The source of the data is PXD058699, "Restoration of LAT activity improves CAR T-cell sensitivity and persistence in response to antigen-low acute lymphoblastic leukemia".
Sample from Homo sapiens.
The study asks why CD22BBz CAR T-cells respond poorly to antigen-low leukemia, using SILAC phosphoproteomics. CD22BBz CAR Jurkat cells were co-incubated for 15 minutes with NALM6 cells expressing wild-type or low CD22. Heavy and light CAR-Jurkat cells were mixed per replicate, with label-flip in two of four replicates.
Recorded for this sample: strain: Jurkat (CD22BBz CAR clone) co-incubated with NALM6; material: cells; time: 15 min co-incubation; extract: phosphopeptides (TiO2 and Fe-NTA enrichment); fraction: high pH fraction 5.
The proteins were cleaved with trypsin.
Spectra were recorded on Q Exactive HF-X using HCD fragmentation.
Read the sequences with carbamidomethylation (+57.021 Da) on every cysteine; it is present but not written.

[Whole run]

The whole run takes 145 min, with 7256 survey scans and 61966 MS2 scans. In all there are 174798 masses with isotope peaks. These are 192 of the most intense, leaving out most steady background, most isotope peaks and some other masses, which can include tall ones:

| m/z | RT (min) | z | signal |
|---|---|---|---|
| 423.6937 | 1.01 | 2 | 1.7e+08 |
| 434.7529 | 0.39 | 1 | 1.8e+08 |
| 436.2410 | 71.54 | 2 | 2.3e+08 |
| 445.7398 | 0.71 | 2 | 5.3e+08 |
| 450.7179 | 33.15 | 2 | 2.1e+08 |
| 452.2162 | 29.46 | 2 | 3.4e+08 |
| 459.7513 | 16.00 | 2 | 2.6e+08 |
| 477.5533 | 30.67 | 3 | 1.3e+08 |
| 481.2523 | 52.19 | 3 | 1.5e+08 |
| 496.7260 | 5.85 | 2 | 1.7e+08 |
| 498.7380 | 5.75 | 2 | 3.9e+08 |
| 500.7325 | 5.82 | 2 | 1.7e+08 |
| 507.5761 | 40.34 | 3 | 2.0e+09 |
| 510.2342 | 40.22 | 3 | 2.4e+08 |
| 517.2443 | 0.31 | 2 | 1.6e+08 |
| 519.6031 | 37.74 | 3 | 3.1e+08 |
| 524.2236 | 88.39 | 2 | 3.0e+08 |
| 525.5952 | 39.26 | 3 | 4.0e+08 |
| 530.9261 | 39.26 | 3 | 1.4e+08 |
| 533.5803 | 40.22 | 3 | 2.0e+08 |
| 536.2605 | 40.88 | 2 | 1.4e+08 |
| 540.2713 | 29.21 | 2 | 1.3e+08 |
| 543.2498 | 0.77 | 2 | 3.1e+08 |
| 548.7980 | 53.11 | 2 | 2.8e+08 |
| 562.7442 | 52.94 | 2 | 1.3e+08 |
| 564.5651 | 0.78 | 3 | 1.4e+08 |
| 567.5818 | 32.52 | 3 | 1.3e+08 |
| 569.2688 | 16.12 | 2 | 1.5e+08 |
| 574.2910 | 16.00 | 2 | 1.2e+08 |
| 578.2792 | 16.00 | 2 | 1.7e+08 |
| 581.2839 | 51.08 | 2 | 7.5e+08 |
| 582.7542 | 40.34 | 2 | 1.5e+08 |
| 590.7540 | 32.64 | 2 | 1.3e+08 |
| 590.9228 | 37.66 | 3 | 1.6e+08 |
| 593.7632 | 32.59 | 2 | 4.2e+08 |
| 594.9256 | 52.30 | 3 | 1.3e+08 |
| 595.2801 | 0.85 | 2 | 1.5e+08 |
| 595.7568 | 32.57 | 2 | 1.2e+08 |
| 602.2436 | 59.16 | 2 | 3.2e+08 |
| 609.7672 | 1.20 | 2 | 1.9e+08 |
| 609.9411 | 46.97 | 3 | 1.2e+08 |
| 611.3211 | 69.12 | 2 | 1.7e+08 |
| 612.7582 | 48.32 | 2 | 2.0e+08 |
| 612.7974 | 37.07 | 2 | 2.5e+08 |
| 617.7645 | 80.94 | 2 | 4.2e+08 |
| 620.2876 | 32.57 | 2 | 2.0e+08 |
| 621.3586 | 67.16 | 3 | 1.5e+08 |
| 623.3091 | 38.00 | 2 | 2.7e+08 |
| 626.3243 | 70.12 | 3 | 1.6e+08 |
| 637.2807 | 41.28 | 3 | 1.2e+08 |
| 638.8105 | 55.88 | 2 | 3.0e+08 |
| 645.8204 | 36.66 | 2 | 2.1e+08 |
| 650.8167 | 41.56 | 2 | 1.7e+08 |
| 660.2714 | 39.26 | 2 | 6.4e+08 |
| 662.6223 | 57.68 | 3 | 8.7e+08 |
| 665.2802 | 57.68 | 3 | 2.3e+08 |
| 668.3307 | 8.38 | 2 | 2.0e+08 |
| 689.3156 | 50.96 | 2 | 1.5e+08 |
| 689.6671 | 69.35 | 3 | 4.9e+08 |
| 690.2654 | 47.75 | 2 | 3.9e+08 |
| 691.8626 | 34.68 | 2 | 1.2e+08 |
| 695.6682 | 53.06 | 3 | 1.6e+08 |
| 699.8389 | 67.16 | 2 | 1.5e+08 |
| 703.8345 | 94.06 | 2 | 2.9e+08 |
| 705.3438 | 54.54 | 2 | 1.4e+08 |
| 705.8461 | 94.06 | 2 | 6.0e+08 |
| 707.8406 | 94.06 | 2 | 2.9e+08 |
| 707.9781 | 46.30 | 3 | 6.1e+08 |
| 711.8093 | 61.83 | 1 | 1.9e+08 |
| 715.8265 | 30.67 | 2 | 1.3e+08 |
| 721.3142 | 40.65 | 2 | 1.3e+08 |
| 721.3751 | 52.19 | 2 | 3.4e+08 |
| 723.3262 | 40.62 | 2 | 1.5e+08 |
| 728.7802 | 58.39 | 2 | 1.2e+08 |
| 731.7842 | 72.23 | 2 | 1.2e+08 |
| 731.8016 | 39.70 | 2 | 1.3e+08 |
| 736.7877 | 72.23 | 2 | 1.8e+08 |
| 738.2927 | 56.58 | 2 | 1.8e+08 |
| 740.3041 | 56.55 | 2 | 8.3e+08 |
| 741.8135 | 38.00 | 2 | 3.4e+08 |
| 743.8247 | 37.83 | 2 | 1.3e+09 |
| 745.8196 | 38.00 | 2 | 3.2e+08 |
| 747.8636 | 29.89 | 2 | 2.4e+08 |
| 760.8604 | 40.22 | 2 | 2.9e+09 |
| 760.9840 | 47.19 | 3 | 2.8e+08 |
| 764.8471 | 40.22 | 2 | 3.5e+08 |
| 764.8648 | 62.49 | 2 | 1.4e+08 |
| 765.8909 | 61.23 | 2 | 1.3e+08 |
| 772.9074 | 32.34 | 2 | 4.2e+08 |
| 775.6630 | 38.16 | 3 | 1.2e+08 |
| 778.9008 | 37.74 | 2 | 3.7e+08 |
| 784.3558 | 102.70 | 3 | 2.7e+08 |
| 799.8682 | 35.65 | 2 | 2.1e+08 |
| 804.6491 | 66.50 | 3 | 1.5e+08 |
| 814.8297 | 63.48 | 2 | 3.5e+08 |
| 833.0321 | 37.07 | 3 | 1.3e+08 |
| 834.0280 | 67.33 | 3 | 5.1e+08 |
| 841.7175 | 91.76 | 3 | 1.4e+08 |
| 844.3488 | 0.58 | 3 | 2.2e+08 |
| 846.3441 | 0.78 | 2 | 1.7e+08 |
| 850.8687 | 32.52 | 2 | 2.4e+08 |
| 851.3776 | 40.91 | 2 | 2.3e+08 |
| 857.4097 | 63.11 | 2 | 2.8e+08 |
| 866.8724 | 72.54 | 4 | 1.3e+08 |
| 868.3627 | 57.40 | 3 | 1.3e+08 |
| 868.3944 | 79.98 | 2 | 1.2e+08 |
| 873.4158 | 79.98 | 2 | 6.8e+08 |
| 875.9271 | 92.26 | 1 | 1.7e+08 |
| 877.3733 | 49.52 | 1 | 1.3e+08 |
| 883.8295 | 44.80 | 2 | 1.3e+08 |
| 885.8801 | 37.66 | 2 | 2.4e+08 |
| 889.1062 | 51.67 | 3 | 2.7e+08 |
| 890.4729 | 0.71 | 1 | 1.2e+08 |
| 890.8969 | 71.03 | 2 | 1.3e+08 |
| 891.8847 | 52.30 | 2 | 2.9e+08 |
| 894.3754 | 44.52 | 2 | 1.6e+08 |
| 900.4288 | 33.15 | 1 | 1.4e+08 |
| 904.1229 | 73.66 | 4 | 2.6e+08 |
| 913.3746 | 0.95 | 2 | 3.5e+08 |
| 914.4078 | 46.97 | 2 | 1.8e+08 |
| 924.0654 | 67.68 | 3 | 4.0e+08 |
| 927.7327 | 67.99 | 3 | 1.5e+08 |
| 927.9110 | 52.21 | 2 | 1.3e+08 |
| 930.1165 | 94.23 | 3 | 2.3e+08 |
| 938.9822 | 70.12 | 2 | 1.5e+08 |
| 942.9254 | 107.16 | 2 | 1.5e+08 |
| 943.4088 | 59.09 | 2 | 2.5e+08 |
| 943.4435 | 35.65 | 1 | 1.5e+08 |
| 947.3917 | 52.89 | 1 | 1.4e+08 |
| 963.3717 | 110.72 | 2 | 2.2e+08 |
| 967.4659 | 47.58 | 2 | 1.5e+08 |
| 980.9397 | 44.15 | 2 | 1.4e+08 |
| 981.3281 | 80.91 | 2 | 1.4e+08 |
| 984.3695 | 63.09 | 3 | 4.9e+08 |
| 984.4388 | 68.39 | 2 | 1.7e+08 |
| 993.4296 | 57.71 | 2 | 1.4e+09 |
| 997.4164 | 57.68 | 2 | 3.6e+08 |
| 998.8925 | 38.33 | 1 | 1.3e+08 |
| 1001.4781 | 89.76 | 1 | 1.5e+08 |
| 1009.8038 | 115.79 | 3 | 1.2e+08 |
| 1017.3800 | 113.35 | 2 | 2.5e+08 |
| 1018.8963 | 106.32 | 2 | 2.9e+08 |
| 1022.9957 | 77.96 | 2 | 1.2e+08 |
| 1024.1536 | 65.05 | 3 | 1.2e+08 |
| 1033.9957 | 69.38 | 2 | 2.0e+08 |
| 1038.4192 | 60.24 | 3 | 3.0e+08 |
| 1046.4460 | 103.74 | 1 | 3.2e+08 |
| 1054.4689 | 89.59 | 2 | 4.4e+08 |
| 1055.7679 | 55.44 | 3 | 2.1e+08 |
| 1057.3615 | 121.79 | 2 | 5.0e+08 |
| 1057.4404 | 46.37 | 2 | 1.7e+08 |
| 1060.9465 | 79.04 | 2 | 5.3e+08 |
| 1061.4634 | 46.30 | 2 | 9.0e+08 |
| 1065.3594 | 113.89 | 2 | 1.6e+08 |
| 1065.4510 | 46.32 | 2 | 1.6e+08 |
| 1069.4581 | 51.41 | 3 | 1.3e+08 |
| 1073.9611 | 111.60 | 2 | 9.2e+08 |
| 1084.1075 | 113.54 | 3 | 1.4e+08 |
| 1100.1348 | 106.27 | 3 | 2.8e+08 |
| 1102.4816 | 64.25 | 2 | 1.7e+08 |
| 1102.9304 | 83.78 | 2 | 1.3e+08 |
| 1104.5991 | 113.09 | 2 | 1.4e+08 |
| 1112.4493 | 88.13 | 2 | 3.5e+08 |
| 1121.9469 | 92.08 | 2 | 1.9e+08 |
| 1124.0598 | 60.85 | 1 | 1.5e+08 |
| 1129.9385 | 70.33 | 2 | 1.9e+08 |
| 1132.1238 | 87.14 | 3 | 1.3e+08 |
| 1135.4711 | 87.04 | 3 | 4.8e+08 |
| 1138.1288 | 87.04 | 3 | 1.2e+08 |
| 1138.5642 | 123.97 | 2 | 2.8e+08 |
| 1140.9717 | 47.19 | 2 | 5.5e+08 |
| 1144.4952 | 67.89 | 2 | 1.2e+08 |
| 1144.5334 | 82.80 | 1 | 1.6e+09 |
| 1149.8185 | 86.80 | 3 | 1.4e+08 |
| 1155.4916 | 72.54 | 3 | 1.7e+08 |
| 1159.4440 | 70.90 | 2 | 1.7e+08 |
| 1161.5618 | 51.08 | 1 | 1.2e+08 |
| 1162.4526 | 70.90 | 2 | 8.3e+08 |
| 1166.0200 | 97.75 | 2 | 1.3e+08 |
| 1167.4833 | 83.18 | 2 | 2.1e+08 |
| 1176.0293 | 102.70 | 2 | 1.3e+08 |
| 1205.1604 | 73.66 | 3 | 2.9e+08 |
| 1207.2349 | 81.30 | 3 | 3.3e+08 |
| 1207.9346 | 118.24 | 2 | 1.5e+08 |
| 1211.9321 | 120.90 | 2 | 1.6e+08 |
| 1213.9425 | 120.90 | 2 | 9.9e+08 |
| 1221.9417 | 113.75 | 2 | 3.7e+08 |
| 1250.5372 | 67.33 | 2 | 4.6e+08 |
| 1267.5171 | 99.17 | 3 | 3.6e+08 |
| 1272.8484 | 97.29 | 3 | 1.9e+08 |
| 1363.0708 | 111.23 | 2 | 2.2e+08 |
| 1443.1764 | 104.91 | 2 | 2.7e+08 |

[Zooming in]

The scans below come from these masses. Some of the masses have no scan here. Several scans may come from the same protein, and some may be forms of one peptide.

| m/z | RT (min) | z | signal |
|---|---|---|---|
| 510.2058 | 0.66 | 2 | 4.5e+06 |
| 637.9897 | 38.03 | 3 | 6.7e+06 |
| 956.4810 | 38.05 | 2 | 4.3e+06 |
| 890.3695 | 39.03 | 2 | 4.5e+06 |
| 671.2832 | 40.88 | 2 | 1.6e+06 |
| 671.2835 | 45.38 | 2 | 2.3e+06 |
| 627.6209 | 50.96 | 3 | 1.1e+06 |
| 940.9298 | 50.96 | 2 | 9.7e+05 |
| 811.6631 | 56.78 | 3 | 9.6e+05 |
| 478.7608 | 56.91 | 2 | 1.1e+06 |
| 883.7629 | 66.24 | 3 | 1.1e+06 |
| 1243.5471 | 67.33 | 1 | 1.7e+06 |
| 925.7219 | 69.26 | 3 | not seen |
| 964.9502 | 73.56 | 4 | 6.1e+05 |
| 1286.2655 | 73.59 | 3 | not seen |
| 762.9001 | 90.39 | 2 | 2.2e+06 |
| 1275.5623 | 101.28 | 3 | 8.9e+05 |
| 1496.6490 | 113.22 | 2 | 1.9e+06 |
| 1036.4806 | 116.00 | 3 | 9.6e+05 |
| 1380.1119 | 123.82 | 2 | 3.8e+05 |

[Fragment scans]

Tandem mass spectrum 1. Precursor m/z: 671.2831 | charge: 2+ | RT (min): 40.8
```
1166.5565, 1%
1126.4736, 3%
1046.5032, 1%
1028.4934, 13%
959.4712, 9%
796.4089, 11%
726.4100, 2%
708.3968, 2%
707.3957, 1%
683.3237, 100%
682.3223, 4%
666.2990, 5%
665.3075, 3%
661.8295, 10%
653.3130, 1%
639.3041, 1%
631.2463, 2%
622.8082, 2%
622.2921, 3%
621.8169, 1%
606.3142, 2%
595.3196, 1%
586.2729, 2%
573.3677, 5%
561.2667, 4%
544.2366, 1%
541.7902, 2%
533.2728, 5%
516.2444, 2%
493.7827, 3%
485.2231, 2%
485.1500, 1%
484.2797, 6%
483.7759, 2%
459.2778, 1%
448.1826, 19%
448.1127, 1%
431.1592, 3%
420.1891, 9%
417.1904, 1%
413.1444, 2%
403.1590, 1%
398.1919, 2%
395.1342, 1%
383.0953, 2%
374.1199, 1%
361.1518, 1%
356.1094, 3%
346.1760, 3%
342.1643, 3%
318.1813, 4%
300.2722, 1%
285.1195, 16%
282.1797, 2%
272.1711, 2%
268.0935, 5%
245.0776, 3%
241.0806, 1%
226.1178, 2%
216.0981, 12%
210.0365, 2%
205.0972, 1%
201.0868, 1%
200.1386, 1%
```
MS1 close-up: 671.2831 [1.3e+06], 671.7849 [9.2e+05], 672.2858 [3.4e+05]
Suggested sequence: SQS[Phospho]YIPTSGCR[Label:13C(6)]
Confidence: 98%
Protein: Pleckstrin homology domain-containing family A member 2 (PLEKHA2, Q9HB19)
Fragment ions: b2+ at 216.10 | b3-H3PO4+ at 285.12 | y6++ at 342.16 | b3+ at 383.10 | y3+ at 398.19 | b4-H3PO4+ at 448.18 | y4+ at 485.22 | b5-H3PO4+ at 561.27 | y5+ at 586.27 | p-H3PO4++ at 622.29 | y6-H2O+ at 665.31 | y6-NH3+ at 666.30 | y6+ at 683.32 | y7+ at 796.41 | y8+ at 959.47 | y9-H3PO4+ at 1028.49 | y9+ at 1126.47

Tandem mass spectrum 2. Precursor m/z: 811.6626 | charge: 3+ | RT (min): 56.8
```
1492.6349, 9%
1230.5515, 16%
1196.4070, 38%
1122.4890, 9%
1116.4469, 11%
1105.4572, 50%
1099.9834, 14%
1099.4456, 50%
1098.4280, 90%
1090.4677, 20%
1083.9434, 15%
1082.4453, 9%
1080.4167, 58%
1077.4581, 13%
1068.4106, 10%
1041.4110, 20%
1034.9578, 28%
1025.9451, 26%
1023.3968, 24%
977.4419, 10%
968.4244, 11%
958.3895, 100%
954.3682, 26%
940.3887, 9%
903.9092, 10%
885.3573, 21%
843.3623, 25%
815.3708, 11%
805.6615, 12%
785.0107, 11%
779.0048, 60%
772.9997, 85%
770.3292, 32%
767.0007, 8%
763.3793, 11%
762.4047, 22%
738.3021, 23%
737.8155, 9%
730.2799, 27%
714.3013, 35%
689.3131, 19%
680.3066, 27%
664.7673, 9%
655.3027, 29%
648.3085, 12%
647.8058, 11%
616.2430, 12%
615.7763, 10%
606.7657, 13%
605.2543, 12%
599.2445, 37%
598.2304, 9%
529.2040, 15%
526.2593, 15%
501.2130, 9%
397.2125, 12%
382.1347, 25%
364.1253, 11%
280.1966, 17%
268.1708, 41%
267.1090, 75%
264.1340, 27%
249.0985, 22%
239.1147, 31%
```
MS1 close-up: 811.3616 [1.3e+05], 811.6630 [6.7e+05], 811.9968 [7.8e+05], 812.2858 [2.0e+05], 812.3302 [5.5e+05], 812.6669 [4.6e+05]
Suggested sequence: HEDFSGGIDFK[Label:2H(4)]GSS[Phospho]DDEEESR[Label:13C(6)]
Confidence: 80%
Alternatives: HEDFSGGIDFK[Label:2H(4)]GS[Phospho]SDDEEESR[Label:13C(6)] (confidence 20%)
Too few site-determining ions to place the modification firmly.
Protein: ATPase family AAA domain-containing protein 5 (ATAD5, Q96QE3)
Fragment ions, assuming the first: a2+ at 239.11 | b2-H2O+ at 249.10 | b2+ at 267.11 | y2+ at 268.17 | FK[Label:2H(4)] internal at 280.20 | b3-H2O+ at 364.13 | b3+ at 382.13 | y3+ at 397.21 | a4+ at 501.21 | y4+ at 526.26 | b4+ at 529.20 | b5-H2O+ at 598.23 | y11-H3PO4++ at 615.78 | b5+ at 616.24 | b12++ at 647.81 | b12++ isotope at 648.31 | y5+ at 655.30 | y11++ at 664.77 | y12-H3PO4++ at 689.31 | b7+ at 730.28 | y12++ at 738.30 | y6+ at 770.33 | p-H3PO4+++ at 779.00 | p-H2O+++ at 805.66 | a8+ at 815.37 | b8+ at 843.36 | y7+ at 885.36 | y17-H3PO4++ at 903.91 | b9-H2O+ at 940.39 | b17++ at 954.37 | b9+ at 958.39 | y18-H3PO4++ at 977.44 | y19-H3PO4++ at 1034.96 | y9-H3PO4+ at 1041.41 | a10+ at 1077.46 | y19++ at 1083.94 | y10-H3PO4+ at 1098.43 | b10+ at 1105.46 | y10+ at 1196.41 | y11-H3PO4+ at 1230.55 | y13-H3PO4+ at 1492.63

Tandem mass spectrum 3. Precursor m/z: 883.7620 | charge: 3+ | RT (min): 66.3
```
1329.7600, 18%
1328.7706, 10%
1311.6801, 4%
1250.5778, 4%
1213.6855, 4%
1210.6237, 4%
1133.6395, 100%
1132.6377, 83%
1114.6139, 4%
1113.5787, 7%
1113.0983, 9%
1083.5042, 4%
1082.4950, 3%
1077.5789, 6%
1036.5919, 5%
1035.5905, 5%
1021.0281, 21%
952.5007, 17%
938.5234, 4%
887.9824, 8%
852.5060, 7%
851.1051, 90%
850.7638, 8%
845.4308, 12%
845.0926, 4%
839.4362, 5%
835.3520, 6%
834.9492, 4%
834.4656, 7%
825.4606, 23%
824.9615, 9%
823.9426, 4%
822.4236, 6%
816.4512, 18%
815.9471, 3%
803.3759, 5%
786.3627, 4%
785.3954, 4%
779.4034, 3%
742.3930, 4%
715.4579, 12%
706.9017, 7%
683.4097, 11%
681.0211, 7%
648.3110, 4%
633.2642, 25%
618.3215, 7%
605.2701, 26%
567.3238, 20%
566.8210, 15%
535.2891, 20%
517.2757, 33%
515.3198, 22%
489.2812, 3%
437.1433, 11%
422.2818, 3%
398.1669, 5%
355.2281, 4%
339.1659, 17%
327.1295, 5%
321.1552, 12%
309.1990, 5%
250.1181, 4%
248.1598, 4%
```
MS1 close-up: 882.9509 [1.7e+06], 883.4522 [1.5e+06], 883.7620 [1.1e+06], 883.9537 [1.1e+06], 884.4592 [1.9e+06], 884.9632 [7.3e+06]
Suggested sequence: S[Phospho]QEALHEQSSYILSSAETPAR[Label:13C(6)]PR[Label:13C(6)]
Confidence: 90%
Protein: Ubiquitin carboxyl-terminal hydrolase 40 (USP40, Q9NVE5)
Fragment ions: b3-H3PO4+ at 327.13 | y6++ at 355.23 | b4-H3PO4+ at 398.17 | b6-H3PO4+ at 648.31 | y20+++ at 742.39 | y15++ at 823.94 | p-H3PO4+++ at 851.11 | y16++ at 887.98 | y17++ at 952.50 | y18++ at 1021.03 | y19++ at 1077.58 | y20++ at 1113.10

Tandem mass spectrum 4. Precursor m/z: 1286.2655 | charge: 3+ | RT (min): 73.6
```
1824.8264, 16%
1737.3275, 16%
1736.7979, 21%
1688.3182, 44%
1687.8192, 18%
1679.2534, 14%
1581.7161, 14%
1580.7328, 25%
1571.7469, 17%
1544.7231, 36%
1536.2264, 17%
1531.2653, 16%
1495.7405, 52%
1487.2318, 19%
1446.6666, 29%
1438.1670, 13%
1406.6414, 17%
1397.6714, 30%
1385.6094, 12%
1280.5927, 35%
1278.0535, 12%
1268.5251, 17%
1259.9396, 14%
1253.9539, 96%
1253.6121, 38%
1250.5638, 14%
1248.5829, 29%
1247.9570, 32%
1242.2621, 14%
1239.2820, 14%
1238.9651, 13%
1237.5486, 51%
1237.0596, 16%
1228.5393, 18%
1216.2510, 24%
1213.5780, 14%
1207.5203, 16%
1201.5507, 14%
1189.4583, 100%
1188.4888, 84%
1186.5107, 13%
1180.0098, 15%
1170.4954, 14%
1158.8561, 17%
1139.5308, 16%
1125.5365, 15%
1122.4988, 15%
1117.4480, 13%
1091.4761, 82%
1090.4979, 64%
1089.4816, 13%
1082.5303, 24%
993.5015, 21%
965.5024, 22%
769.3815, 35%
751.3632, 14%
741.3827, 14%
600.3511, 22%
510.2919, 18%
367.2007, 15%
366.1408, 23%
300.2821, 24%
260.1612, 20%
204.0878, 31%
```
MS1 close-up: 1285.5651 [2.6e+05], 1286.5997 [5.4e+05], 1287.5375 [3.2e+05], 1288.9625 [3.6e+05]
Suggested sequence: LPSSPSEAPVPTQATAGPHFQGSASCPDTLTS[Phospho]PCR[Label:13C(6)]R[Label:13C(6)]
Confidence: 45%
Protein: Pleckstrin homology domain-containing family G member 4B (PLEKHG4B, Q96PX9), if the peptide is right
Fragment ions: b4-H2O+ at 367.20 | y4+ at 600.35 | a8+ at 741.38 | b8-H2O+ at 751.36 | b8+ at 769.38 | b10+ at 965.50 | y8+ at 1082.53 | y35+++ at 1248.58 | p-H3PO4+++ at 1253.61 | p-H3PO4+++ isotope at 1253.95 | p-NH3+++ at 1280.59 | y26-H3PO4++ at 1397.67 | y26-NH3++ at 1438.17 | y26++ at 1446.67 | y28-H3PO4++ at 1495.74 | y29-H3PO4++ at 1531.27 | y28-NH3++ at 1536.23 | y28++ at 1544.72 | y29-NH3++ at 1571.75 | y32-H3PO4++ at 1687.82 | y32-H3PO4++ isotope at 1688.32 | y32++ at 1736.80

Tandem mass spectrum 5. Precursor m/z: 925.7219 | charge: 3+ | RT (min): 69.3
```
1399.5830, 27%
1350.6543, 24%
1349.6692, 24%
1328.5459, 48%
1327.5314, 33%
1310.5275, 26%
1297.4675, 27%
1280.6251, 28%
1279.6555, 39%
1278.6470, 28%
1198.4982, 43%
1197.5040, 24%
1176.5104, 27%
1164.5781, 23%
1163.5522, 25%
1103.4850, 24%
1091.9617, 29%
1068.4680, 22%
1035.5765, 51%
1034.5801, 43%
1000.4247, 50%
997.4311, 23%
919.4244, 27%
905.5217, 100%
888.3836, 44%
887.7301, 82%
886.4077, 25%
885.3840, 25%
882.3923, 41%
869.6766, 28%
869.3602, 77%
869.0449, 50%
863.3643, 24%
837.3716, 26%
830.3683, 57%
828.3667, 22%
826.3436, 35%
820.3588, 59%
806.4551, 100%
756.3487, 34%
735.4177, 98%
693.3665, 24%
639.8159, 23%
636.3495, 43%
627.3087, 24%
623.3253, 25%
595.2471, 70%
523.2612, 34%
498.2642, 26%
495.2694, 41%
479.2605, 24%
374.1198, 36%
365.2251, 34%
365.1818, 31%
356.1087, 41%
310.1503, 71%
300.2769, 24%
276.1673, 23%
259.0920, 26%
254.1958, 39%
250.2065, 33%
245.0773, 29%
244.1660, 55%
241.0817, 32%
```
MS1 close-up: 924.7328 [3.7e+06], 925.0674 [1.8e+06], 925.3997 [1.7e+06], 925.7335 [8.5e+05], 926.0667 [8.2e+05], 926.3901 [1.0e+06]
Suggested sequence: none found

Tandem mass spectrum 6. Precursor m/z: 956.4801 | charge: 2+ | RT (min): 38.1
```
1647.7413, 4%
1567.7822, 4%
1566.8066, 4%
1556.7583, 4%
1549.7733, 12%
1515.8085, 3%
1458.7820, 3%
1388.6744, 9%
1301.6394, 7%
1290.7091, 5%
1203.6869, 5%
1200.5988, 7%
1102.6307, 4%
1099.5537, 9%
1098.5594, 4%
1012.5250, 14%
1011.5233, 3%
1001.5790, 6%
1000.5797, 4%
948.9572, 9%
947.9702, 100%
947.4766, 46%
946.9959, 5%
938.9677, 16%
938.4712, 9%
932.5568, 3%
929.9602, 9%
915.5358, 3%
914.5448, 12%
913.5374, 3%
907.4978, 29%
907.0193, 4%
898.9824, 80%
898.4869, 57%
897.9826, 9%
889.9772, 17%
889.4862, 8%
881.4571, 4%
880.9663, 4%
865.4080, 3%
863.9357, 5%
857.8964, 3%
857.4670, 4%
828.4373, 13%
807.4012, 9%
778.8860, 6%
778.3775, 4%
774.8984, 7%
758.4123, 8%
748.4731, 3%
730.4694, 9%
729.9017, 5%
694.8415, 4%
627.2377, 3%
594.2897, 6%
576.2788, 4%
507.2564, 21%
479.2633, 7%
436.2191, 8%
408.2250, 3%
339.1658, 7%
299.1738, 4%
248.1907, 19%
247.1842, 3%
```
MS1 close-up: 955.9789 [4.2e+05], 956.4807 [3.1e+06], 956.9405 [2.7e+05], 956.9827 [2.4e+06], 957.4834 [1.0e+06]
Suggested sequence: QGLGPASTTSPSPGPR[Label:13C(6)]S[Phospho]PK[Label:2H(4)]
Confidence: 95%
Protein: Rho GTPase-activating protein 4 (ARHGAP4, P98171)
Fragment ions: y2+ at 248.19 | b3+ at 299.17 | b4-NH3+ at 339.17 | b5-NH3+ at 436.22 | b6-NH3+ at 507.26 | b7-NH3+ at 594.29 | y13++ at 694.84 | y15-H3PO4++ at 729.90 | y7-H3PO4+ at 730.47 | y16-H3PO4++ at 758.41 | y15++ at 778.89 | y16++ at 807.40 | y7+ at 828.44 | y17++ at 863.94 | p-H3PO4++ at 907.50 | y9-H3PO4+ at 914.54 | p-H2O++ at 947.48 | p-NH3++ at 947.97 | y10-H3PO4+ at 1001.58 | y9+ at 1012.53 | y10+ at 1099.55 | y11-H3PO4+ at 1102.63 | y11+ at 1200.60 | y12-H3PO4+ at 1203.69 | y13-H3PO4+ at 1290.71 | y12+ at 1301.64 | y13+ at 1388.67 | y15-H3PO4+ at 1458.78 | y16-H3PO4+ at 1515.81 | y15+ at 1556.76 | b17-H3PO4+ at 1566.81 | b17-NH3+ at 1647.74

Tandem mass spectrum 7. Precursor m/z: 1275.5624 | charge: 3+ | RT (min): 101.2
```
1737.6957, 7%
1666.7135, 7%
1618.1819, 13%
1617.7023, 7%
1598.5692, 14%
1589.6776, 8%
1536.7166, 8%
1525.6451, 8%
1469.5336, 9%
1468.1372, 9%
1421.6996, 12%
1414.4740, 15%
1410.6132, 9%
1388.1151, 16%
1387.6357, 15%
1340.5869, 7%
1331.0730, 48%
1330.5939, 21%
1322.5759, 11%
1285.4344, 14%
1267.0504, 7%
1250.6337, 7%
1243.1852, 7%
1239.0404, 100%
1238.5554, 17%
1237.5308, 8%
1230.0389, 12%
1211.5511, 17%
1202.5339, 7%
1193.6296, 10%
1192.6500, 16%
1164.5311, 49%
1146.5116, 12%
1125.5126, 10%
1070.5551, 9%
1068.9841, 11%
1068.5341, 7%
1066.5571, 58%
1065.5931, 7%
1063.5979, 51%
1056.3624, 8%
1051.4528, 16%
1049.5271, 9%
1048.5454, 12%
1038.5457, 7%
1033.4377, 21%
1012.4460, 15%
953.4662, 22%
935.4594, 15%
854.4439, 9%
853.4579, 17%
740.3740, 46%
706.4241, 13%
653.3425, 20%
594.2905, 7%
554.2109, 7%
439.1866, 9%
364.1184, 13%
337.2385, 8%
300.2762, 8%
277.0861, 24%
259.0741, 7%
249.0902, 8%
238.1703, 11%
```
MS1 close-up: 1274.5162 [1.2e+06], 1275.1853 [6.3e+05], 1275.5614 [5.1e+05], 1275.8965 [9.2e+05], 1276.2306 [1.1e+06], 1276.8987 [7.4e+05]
Suggested sequence: LPQS[Phospho]GSQSSVIPSPPEDDEEEDNDEPLLSGSGDVSK[Label:2H(4)]
Confidence: 30%
Alternatives: LPQSGS[Phospho]QSSVIPSPPEDDEEEDNDEPLLSGSGDVSK[Label:2H(4)] (confidence 30%); LPQSGSQS[Phospho]SVIPSPPEDDEEEDNDEPLLSGSGDVSK[Label:2H(4)] (confidence 25%)
Too few site-determining ions to place the modification firmly.
Protein: Rab GTPase-activating protein 1 (RABGAP1, Q9Y3P9)
Fragment ions, assuming the first: y2+ at 238.17 | y3+ at 337.24 | PPED internal at 439.19 | PPEDD internal at 554.21 | y7+ at 653.34 | y8+ at 740.37 | y9+ at 853.46 | b10-H3PO4+ at 953.47 | b10-H2O+ at 1033.44 | b10+ at 1051.45 | y11+ at 1063.60 | b11-H3PO4+ at 1066.56 | b11-H2O+ at 1146.51 | b11+ at 1164.53 | y12+ at 1192.65 | y23-H2O++ at 1230.04 | y23++ at 1239.04 | b13-H3PO4+ at 1250.63 | y25-NH3++ at 1322.58 | b13-H2O+ at 1330.59 | y25++ at 1331.07 | y26++ at 1387.64 | y14+ at 1421.70 | y15+ at 1536.72

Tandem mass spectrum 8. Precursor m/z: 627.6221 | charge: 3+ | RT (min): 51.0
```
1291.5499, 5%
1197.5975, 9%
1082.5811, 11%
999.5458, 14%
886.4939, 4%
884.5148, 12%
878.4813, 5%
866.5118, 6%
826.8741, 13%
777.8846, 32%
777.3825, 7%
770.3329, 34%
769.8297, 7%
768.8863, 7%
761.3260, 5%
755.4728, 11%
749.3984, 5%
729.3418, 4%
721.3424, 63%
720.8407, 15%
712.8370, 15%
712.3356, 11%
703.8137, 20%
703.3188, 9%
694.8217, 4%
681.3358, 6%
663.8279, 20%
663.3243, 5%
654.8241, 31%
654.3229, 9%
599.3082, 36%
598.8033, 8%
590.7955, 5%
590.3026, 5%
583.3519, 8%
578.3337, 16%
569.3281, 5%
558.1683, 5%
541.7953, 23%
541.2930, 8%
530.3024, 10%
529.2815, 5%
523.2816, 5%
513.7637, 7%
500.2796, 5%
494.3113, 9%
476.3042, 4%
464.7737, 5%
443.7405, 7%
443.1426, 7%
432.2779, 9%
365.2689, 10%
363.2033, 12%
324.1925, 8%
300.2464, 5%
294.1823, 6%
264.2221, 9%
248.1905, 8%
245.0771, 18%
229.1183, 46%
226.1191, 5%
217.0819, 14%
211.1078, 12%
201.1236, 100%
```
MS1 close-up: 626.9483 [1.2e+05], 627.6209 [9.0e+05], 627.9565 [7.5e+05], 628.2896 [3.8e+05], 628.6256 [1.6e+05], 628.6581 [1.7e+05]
Suggested sequence: EVLDEDT[Phospho]DEEK[Label:2H(4)]ETLK[Label:2H(4)]
Confidence: 99%
Protein: Rab GTPase-activating protein 1 (RABGAP1, Q9Y3P9)
Fragment ions: a2+ at 201.12 | b2-H2O+ at 211.11 | DE-CO internal at 217.08 | b2+ at 229.12 | DE internal at 245.08 | y2+ at 264.22 | b3-H2O+ at 324.19 | y3+ at 365.27 | y4-H2O+ at 476.30 | y4+ at 494.31 | y8++ at 500.28 | y9-H3PO4++ at 541.80 | y10-H3PO4++ at 599.31 | y11-H3PO4++ at 663.83 | y11-H2O++ at 703.81 | y12-H3PO4++ at 721.34 | y6+ at 755.47 | y12-H2O++ at 761.33 | y12++ at 770.33 | y13-H3PO4++ at 777.88 | y13++ at 826.87 | y7-H2O+ at 866.51 | y7+ at 884.51 | y8+ at 999.55 | y9-H3PO4+ at 1082.58 | y10-H3PO4+ at 1197.60

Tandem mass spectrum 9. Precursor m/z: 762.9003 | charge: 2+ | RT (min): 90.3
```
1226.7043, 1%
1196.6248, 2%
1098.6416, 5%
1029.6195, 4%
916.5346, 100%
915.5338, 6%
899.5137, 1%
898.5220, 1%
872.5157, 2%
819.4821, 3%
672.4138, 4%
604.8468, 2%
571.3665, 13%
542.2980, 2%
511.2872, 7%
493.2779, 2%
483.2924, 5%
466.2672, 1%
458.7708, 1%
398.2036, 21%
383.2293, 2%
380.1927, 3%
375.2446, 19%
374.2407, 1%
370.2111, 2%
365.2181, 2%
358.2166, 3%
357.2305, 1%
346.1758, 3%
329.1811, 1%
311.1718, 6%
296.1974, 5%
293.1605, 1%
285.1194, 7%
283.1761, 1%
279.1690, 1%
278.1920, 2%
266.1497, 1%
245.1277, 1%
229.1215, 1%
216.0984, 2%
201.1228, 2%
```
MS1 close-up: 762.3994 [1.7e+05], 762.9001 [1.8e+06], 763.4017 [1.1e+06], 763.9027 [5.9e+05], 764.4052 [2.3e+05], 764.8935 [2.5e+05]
Suggested sequence: LSQS[Phospho]IPFTPVPPR[Label:13C(6)]
Confidence: 99%
Protein: Transient receptor potential cation channel subfamily M member 7 (TRPM7, Q96QT4)
Fragment ions: b2+ at 201.12 | SQ internal at 216.10 | PF internal at 245.13 | y2+ at 278.19 | b3-H2O+ at 311.17 | b3+ at 329.18 | PFT internal at 346.18 | y3-NH3+ at 358.22 | y3+ at 375.24 | b4-H3PO4+ at 398.20 | y8++ at 458.77 | b5-H3PO4+ at 511.29 | PFTPV internal at 542.30 | y5+ at 571.37 | y6+ at 672.41 | y7+ at 819.48 | y8-H2O+ at 898.52 | y8-NH3+ at 899.51 | y8+ at 916.53 | y9+ at 1029.62 | y10-H3PO4+ at 1098.64 | y10+ at 1196.62 | y11-H3PO4+ at 1226.70

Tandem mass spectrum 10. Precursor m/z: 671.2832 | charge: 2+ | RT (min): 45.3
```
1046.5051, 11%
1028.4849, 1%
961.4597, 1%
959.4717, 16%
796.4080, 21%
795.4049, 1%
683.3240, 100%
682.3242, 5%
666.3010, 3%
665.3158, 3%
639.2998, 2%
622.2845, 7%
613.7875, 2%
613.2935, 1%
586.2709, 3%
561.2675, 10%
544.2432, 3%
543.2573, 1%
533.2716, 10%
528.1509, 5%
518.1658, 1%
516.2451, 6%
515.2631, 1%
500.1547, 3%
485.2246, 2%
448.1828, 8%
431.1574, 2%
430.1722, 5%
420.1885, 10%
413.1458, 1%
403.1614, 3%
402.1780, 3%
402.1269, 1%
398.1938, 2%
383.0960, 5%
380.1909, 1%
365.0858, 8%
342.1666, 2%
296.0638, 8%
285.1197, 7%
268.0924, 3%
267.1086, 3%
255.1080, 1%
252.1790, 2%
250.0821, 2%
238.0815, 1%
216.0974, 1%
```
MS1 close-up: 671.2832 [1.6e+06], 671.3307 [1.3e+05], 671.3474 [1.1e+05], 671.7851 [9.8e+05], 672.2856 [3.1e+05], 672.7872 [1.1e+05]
Same precursor as scan 1, but 5 min later. A modification may sit on another residue here, which would move the fragments between the two sites. The peaks in common include scan 1's b3+, y3+, y4+, y5+, y6+, y6++, y7+ and y8+.
Suggested sequence: S[Phospho]QSYIPTSGCR[Label:13C(6)]
Confidence: 98%
Protein: Pleckstrin homology domain-containing family A member 2 (PLEKHA2, Q9HB19)
Fragment ions: QS internal at 216.10 | b3-H3PO4+ at 285.12 | b2+ at 296.06 | y6++ at 342.17 | b3-H2O+ at 365.09 | b3+ at 383.10 | y3+ at 398.19 | b4-H3PO4+ at 448.18 | y4+ at 485.22 | b4-H2O+ at 528.15 | b5-H3PO4+ at 561.27 | y5+ at 586.27 | y6-H2O+ at 665.32 | y6-NH3+ at 666.30 | y6+ at 683.32 | y7+ at 796.41 | y8+ at 959.47 | y9-H2O+ at 1028.48 | y9+ at 1046.51

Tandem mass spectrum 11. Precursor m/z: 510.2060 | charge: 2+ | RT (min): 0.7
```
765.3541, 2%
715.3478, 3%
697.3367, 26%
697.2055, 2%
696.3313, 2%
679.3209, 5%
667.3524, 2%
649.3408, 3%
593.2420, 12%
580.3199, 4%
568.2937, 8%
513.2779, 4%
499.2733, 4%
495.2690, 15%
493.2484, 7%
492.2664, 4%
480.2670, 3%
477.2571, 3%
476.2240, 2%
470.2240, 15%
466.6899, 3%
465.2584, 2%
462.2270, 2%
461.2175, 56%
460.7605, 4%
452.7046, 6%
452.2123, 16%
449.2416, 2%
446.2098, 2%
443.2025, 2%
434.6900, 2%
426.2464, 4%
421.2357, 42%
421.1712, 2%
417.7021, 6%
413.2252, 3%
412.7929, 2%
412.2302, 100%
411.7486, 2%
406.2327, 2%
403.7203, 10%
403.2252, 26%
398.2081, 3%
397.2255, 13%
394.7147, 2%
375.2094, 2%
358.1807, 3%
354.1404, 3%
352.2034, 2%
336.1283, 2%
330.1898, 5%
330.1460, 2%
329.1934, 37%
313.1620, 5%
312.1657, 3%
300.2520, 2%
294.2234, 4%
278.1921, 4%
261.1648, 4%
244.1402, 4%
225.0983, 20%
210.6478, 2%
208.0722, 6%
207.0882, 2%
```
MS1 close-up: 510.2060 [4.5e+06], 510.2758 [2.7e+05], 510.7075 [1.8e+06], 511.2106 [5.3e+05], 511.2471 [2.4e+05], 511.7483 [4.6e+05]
Suggested sequence: SHES[Phospho]FGNR[Label:13C(6)]
Confidence: 99%
Protein: Transient receptor potential cation channel subfamily M member 7 (TRPM7, Q96QT4)
Fragment ions: b2-H2O+ at 207.09 | b2+ at 225.10 | b3-H2O+ at 336.13 | y3+ at 352.20 | b3+ at 354.14 | y7-H3PO4++ at 417.70 | p-H3PO4++ at 461.22 | y7++ at 466.69 | y4+ at 499.27 | y5-H3PO4+ at 568.29 | y6-H3PO4+ at 697.34

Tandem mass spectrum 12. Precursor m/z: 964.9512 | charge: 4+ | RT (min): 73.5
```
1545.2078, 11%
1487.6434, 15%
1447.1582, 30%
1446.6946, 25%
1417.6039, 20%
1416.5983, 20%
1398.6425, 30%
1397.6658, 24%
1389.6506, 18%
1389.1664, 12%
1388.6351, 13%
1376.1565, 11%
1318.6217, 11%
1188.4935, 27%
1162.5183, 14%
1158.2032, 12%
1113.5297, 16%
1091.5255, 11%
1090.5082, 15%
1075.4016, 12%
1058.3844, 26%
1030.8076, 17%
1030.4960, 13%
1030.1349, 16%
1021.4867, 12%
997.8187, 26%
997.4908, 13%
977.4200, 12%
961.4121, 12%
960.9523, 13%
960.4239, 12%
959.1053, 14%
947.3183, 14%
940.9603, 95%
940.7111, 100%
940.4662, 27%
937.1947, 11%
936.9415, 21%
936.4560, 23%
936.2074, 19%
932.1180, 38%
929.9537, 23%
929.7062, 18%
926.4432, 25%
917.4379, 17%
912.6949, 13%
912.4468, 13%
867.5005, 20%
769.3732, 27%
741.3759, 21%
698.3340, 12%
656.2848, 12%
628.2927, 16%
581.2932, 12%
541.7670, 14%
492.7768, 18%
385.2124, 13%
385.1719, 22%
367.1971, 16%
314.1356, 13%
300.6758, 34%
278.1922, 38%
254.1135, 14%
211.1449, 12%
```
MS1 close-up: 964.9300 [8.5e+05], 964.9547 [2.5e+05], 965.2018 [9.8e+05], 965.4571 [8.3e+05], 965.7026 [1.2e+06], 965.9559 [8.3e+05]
Suggested sequence: LPSSPSEAPVPTQATAGPHFQGSASCPDTLTS[Phospho]PCR[Label:13C(6)]R[Label:13C(6)]
Confidence: 45%
Alternatives: LPSSPSEAPVPTQATAGPHFQGSASCPDT[Phospho]LTSPCR[Label:13C(6)]R[Label:13C(6)] (confidence 10%); LPSSPSEAPVPTQATAGPHFQGSASCPDTLT[Phospho]SPCR[Label:13C(6)]R[Label:13C(6)] (confidence 5%)
Too few site-determining ions to place the modification firmly.
Protein: Pleckstrin homology domain-containing family G member 4B (PLEKHG4B, Q96PX9), if the peptide is right
Fragment ions, assuming the first: b2+ at 211.14 | y4++ at 300.68 | PSE internal at 314.14 | b4-H2O+ at 367.20 | PSEA internal at 385.17 | b4+ at 385.21 | y8-H3PO4++ at 492.78 | y8++ at 541.77 | PSEAPV internal at 581.29 | b7+ at 698.33 | a8+ at 741.38 | b8+ at 769.37 | p-H3PO4++++ at 940.47 | p-H3PO4++++ isotope at 940.71 | p-H3PO4++++ 2nd isotope at 940.96 | y28+++ at 1030.13 | y32+++ at 1158.20 | y26-H3PO4++ at 1397.67

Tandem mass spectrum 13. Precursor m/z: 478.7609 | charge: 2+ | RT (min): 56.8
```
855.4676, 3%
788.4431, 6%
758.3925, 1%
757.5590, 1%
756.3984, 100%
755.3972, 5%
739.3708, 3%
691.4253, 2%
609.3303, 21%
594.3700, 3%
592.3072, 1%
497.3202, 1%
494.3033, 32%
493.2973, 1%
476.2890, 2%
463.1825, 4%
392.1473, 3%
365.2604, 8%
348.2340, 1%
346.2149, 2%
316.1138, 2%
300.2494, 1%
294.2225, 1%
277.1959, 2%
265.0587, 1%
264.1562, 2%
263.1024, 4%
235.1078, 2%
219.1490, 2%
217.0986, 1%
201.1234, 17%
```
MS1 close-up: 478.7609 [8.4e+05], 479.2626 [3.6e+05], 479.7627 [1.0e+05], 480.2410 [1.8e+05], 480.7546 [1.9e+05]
Suggested sequence: TVFDEAIR[Label:13C(6)]
Confidence: 99%
Protein: Ras-related C3 botulinum toxin substrate 1 (RAC1, P63000) (or a close relative)
Fragment ions: b2+ at 201.12 | FD-CO internal at 235.11 | FD internal at 263.10 | y2-NH3+ at 277.20 | y2+ at 294.22 | DEA internal at 316.11 | y3-NH3+ at 348.23 | y3+ at 365.26 | FDE internal at 392.15 | FDEA internal at 463.18 | y4-H2O+ at 476.29 | y4+ at 494.30 | y5-NH3+ at 592.31 | y5+ at 609.33 | y6-NH3+ at 739.37 | y6+ at 756.40 | y7+ at 855.47

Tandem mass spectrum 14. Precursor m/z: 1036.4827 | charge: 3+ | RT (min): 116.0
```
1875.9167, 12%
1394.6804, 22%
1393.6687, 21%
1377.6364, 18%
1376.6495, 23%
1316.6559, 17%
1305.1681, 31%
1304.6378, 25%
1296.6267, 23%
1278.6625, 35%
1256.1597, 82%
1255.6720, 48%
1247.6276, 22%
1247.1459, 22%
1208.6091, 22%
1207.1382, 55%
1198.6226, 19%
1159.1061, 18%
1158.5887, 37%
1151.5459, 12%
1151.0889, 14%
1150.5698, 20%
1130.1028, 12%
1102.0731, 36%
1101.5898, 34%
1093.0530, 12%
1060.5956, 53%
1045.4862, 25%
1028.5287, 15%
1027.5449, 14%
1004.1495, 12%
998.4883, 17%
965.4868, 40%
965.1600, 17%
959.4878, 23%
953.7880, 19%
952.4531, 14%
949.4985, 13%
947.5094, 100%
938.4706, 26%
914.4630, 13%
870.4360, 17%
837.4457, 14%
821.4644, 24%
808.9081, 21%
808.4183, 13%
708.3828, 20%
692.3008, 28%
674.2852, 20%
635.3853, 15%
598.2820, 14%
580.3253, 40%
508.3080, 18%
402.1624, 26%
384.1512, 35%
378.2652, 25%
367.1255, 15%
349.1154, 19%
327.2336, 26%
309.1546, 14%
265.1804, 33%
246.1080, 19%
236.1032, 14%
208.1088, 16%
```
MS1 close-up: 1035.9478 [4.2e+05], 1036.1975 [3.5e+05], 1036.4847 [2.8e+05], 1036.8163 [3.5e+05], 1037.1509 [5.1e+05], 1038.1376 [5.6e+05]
Suggested sequence: TGSSS[Phospho]PPGGPPK[Label:2H(4)]PGSQLDSMLGS[Phospho]LQSDLNK[Label:2H(4)]
Confidence: 80%
Alternatives: TGSS[Phospho]SPPGGPPK[Label:2H(4)]PGSQLDSMLGS[Phospho]LQSDLNK[Label:2H(4)] (confidence 15%)
Too few site-determining ions to place the modification firmly.
Protein: Paxillin (PXN, P49023)
Fragment ions, assuming the first: b3+ at 246.11 | y2+ at 265.18 | PPGG internal at 309.15 | PPK[Label:2H(4)] internal at 327.23 | y3+ at 378.27 | b5-H3PO4+ at 402.16 | y5+ at 580.33 | PGSQLD internal at 598.28 | y6+ at 708.38 | y7+ at 821.46 | y18-H3PO4++ at 938.47 | y9-H3PO4+ at 947.51 | y9+ at 1045.49 | y10-H3PO4+ at 1060.60 | y20-H2O++ at 1093.05 | y21-H3PO4++ at 1101.59 | y22-H3PO4++ at 1130.10 | y21++ at 1150.57 | b24-H3PO4++ at 1151.55 | y24-H3PO4++ at 1207.14 | y24-NH3++ at 1247.63 | y25-H3PO4++ at 1255.67 | y12-H3PO4+ at 1278.66 | y25++ at 1304.64 | y12+ at 1376.65 | y18-H3PO4+ at 1875.92

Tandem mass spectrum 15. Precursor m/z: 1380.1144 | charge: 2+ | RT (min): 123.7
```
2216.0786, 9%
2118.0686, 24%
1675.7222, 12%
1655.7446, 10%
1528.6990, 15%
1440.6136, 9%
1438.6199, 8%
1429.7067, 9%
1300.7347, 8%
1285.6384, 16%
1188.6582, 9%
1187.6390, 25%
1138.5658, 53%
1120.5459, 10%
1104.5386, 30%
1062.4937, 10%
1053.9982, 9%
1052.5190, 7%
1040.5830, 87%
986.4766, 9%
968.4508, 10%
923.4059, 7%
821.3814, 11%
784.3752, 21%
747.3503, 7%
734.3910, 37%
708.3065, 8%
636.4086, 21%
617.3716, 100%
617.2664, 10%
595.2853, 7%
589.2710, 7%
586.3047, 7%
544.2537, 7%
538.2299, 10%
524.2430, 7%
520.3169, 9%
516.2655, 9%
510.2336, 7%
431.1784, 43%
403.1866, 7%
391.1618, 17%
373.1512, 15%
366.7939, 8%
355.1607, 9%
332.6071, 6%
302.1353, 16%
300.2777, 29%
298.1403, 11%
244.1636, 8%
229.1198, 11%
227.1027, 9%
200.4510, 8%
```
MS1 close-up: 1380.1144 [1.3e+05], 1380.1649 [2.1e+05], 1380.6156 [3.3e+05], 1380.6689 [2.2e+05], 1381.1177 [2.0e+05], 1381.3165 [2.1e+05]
Suggested sequence: EFNFPEAGSS[Phospho]SGALFPSAVS[Phospho]PPELR[Label:13C(6)]
Confidence: 30%
Alternatives: EFNFPEAGSSS[Phospho]GALFPSAVS[Phospho]PPELR[Label:13C(6)] (confidence 30%); EFNFPEAGS[Phospho]SSGALFPSAVS[Phospho]PPELR[Label:13C(6)] (confidence 30%)
Too few site-determining ions to place the modification firmly.
Protein: Transient receptor potential cation channel subfamily M member 7 (TRPM7, Q96QT4)
Fragment ions, assuming the first: PE internal at 227.10 | PEA internal at 298.14 | PEAG internal at 355.16 | b3-H2O+ at 373.15 | b3+ at 391.16 | a4+ at 510.23 | y4+ at 520.32 | b4+ at 538.23 | b5-H2O+ at 617.27 | y5+ at 617.37 | y6+ at 784.38 | y10-H3PO4+ at 1040.58 | y21-H3PO4++ at 1062.49 | y10-H2O+ at 1120.55 | y10+ at 1138.57 | y11-H3PO4+ at 1187.64 | y11+ at 1285.64 | y12-H3PO4+ at 1300.73

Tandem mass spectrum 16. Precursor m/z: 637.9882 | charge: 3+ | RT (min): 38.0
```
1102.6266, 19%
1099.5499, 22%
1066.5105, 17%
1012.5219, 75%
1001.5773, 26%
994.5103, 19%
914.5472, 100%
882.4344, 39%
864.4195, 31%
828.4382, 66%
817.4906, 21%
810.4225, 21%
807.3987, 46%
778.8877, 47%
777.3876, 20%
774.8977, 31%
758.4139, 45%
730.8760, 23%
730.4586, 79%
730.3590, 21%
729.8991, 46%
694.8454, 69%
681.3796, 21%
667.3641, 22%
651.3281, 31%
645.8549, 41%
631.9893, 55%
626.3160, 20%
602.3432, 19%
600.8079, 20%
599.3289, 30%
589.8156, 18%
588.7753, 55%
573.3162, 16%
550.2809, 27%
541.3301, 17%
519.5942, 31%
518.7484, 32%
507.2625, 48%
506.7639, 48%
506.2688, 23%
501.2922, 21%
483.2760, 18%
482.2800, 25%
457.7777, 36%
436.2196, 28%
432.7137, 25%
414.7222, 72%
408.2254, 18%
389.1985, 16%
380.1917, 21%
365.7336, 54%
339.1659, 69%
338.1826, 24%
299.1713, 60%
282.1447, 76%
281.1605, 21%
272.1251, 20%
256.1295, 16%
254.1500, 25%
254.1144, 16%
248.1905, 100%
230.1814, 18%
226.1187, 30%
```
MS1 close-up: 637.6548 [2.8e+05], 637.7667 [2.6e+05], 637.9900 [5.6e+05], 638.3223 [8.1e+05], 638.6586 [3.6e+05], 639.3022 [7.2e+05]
Same neutral mass as scan 6, at another charge and at about the same time. Recurring here: that scan's b3+, y2+, y7+, y9+, y10+, y13++, y15++ and y16++.
Suggested sequence: QGLGPASTTSPSPGPR[Label:13C(6)]S[Phospho]PK[Label:2H(4)]
Confidence: 99%
Protein: Rho GTPase-activating protein 4 (ARHGAP4, P98171)
Fragment ions: GPA internal at 226.12 | y2-H2O+ at 230.18 | y2+ at 248.19 | SPS-H2O internal at 254.11 | PAS internal at 256.13 | SPS internal at 272.13 | b3-H2O+ at 281.16 | b3-NH3+ at 282.14 | b3+ at 299.17 | b4-H2O+ at 338.18 | b4-NH3+ at 339.17 | y7-H3PO4++ at 365.73 | y7++ at 414.72 | b5-NH3+ at 436.22 | y9-H3PO4++ at 457.78 | y10-H3PO4++ at 501.29 | b6-H2O+ at 506.27 | y9++ at 506.76 | y9++ isotope at 507.26 | y10++ at 550.28 | y11++ at 600.81 | y12-H3PO4++ at 602.34 | p-H2O+++ at 631.99 | y13-H3PO4++ at 645.85 | y12++ at 651.33 | y14-H3PO4++ at 681.38 | y13++ at 694.85 | y15-H3PO4++ at 729.90 | y14++ at 730.36 | y7-H3PO4+ at 730.46 | y16-H3PO4++ at 758.41 | y15++ at 778.89 | y16++ at 807.40 | y7-H2O+ at 810.42 | y8-H3PO4+ at 817.49 | y7+ at 828.44 | b10-H2O+ at 882.43 | y9-H3PO4+ at 914.55 | y9-H2O+ at 994.51 | y10-H3PO4+ at 1001.58 | y9+ at 1012.52 | b12-H2O+ at 1066.51 | y10+ at 1099.55 | y11-H3PO4+ at 1102.63

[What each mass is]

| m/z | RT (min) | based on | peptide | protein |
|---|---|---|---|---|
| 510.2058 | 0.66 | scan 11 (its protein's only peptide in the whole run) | SHES[Phospho]FGNR[Label:13C(6)] | TRPM7 (rests on one peptide) |
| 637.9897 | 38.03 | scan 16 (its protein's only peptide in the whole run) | QGLGPASTTSPSPGPR[Label:13C(6)]S[Phospho]PK[Label:2H(4)] | ARHGAP4 (rests on one peptide) |
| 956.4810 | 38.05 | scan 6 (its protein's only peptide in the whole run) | QGLGPASTTSPSPGPR[Label:13C(6)]S[Phospho]PK[Label:2H(4)] | ARHGAP4 (rests on one peptide) |
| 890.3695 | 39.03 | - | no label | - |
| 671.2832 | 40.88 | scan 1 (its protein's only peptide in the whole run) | SQS[Phospho]YIPTSGCR[Label:13C(6)] | PLEKHA2 (rests on one peptide) |
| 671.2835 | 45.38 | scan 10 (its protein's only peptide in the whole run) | S[Phospho]QSYIPTSGCR[Label:13C(6)] | PLEKHA2 (rests on one peptide) |
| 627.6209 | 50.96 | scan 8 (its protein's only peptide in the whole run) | EVLDEDT[Phospho]DEEK[Label:2H(4)]ETLK[Label:2H(4)] | RABGAP1 (rests on one peptide) |
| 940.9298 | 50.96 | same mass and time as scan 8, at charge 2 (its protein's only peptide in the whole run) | EVLDEDT[Phospho]DEEK[Label:2H(4)]ETLK[Label:2H(4)] | RABGAP1 (rests on one peptide) |
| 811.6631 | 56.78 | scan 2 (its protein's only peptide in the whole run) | HEDFSGGIDFK[Label:2H(4)]GSS[Phospho]DDEEESR[Label:13C(6)] (site uncertain) | ATAD5 (rests on one peptide) |
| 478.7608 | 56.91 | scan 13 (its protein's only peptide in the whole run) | TVFDEAIR[Label:13C(6)] | RAC1 (or a close relative) (rests on one peptide) |
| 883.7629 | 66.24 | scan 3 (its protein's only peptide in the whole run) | S[Phospho]QEALHEQSSYILSSAETPAR[Label:13C(6)]PR[Label:13C(6)] | USP40 (rests on one peptide) |
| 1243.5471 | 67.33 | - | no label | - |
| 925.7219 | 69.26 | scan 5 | no label | - |
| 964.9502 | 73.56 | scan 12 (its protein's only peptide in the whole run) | LPSSPSEAPVPTQATAGPHFQGSASCPDTLTS[Phospho]PCR[Label:13C(6)]R[Label:13C(6)] (only a guess) | PLEKHG4B, if the peptide is right (rests on one peptide) |
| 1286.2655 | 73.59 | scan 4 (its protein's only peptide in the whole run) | LPSSPSEAPVPTQATAGPHFQGSASCPDTLTS[Phospho]PCR[Label:13C(6)]R[Label:13C(6)] (only a guess) | PLEKHG4B, if the peptide is right (rests on one peptide) |
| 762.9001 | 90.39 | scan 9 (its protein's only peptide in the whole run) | LSQS[Phospho]IPFTPVPPR[Label:13C(6)] | TRPM7 (rests on one peptide) |
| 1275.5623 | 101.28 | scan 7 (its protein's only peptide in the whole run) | LPQS[Phospho]GSQSSVIPSPPEDDEEEDNDEPLLSGSGDVSK[Label:2H(4)] (site uncertain) | RABGAP1 (rests on one peptide) |
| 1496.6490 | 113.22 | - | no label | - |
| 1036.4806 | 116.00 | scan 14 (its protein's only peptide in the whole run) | TGSSS[Phospho]PPGGPPK[Label:2H(4)]PGSQLDSMLGS[Phospho]LQSDLNK[Label:2H(4)] (site uncertain) | PXN (rests on one peptide) |
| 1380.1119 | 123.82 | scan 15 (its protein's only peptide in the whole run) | EFNFPEAGSS[Phospho]SGALFPSAVS[Phospho]PPELR[Label:13C(6)] (site uncertain) | TRPM7 (rests on one peptide) |

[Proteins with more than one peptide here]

- Scans 7 and 8: 2 peptides of Rab GTPase-activating protein 1 (RABGAP1, Q9Y3P9). These scans cover residues 496-531 and 990-1004 of its 1069 residues.
- Scans 9, 11 and 15: 3 peptides of Transient receptor potential cation channel subfamily M member 7 (TRPM7, Q96QT4). These scans cover residues 561-568, 1342-1366 and 1566-1578 of its 1865 residues.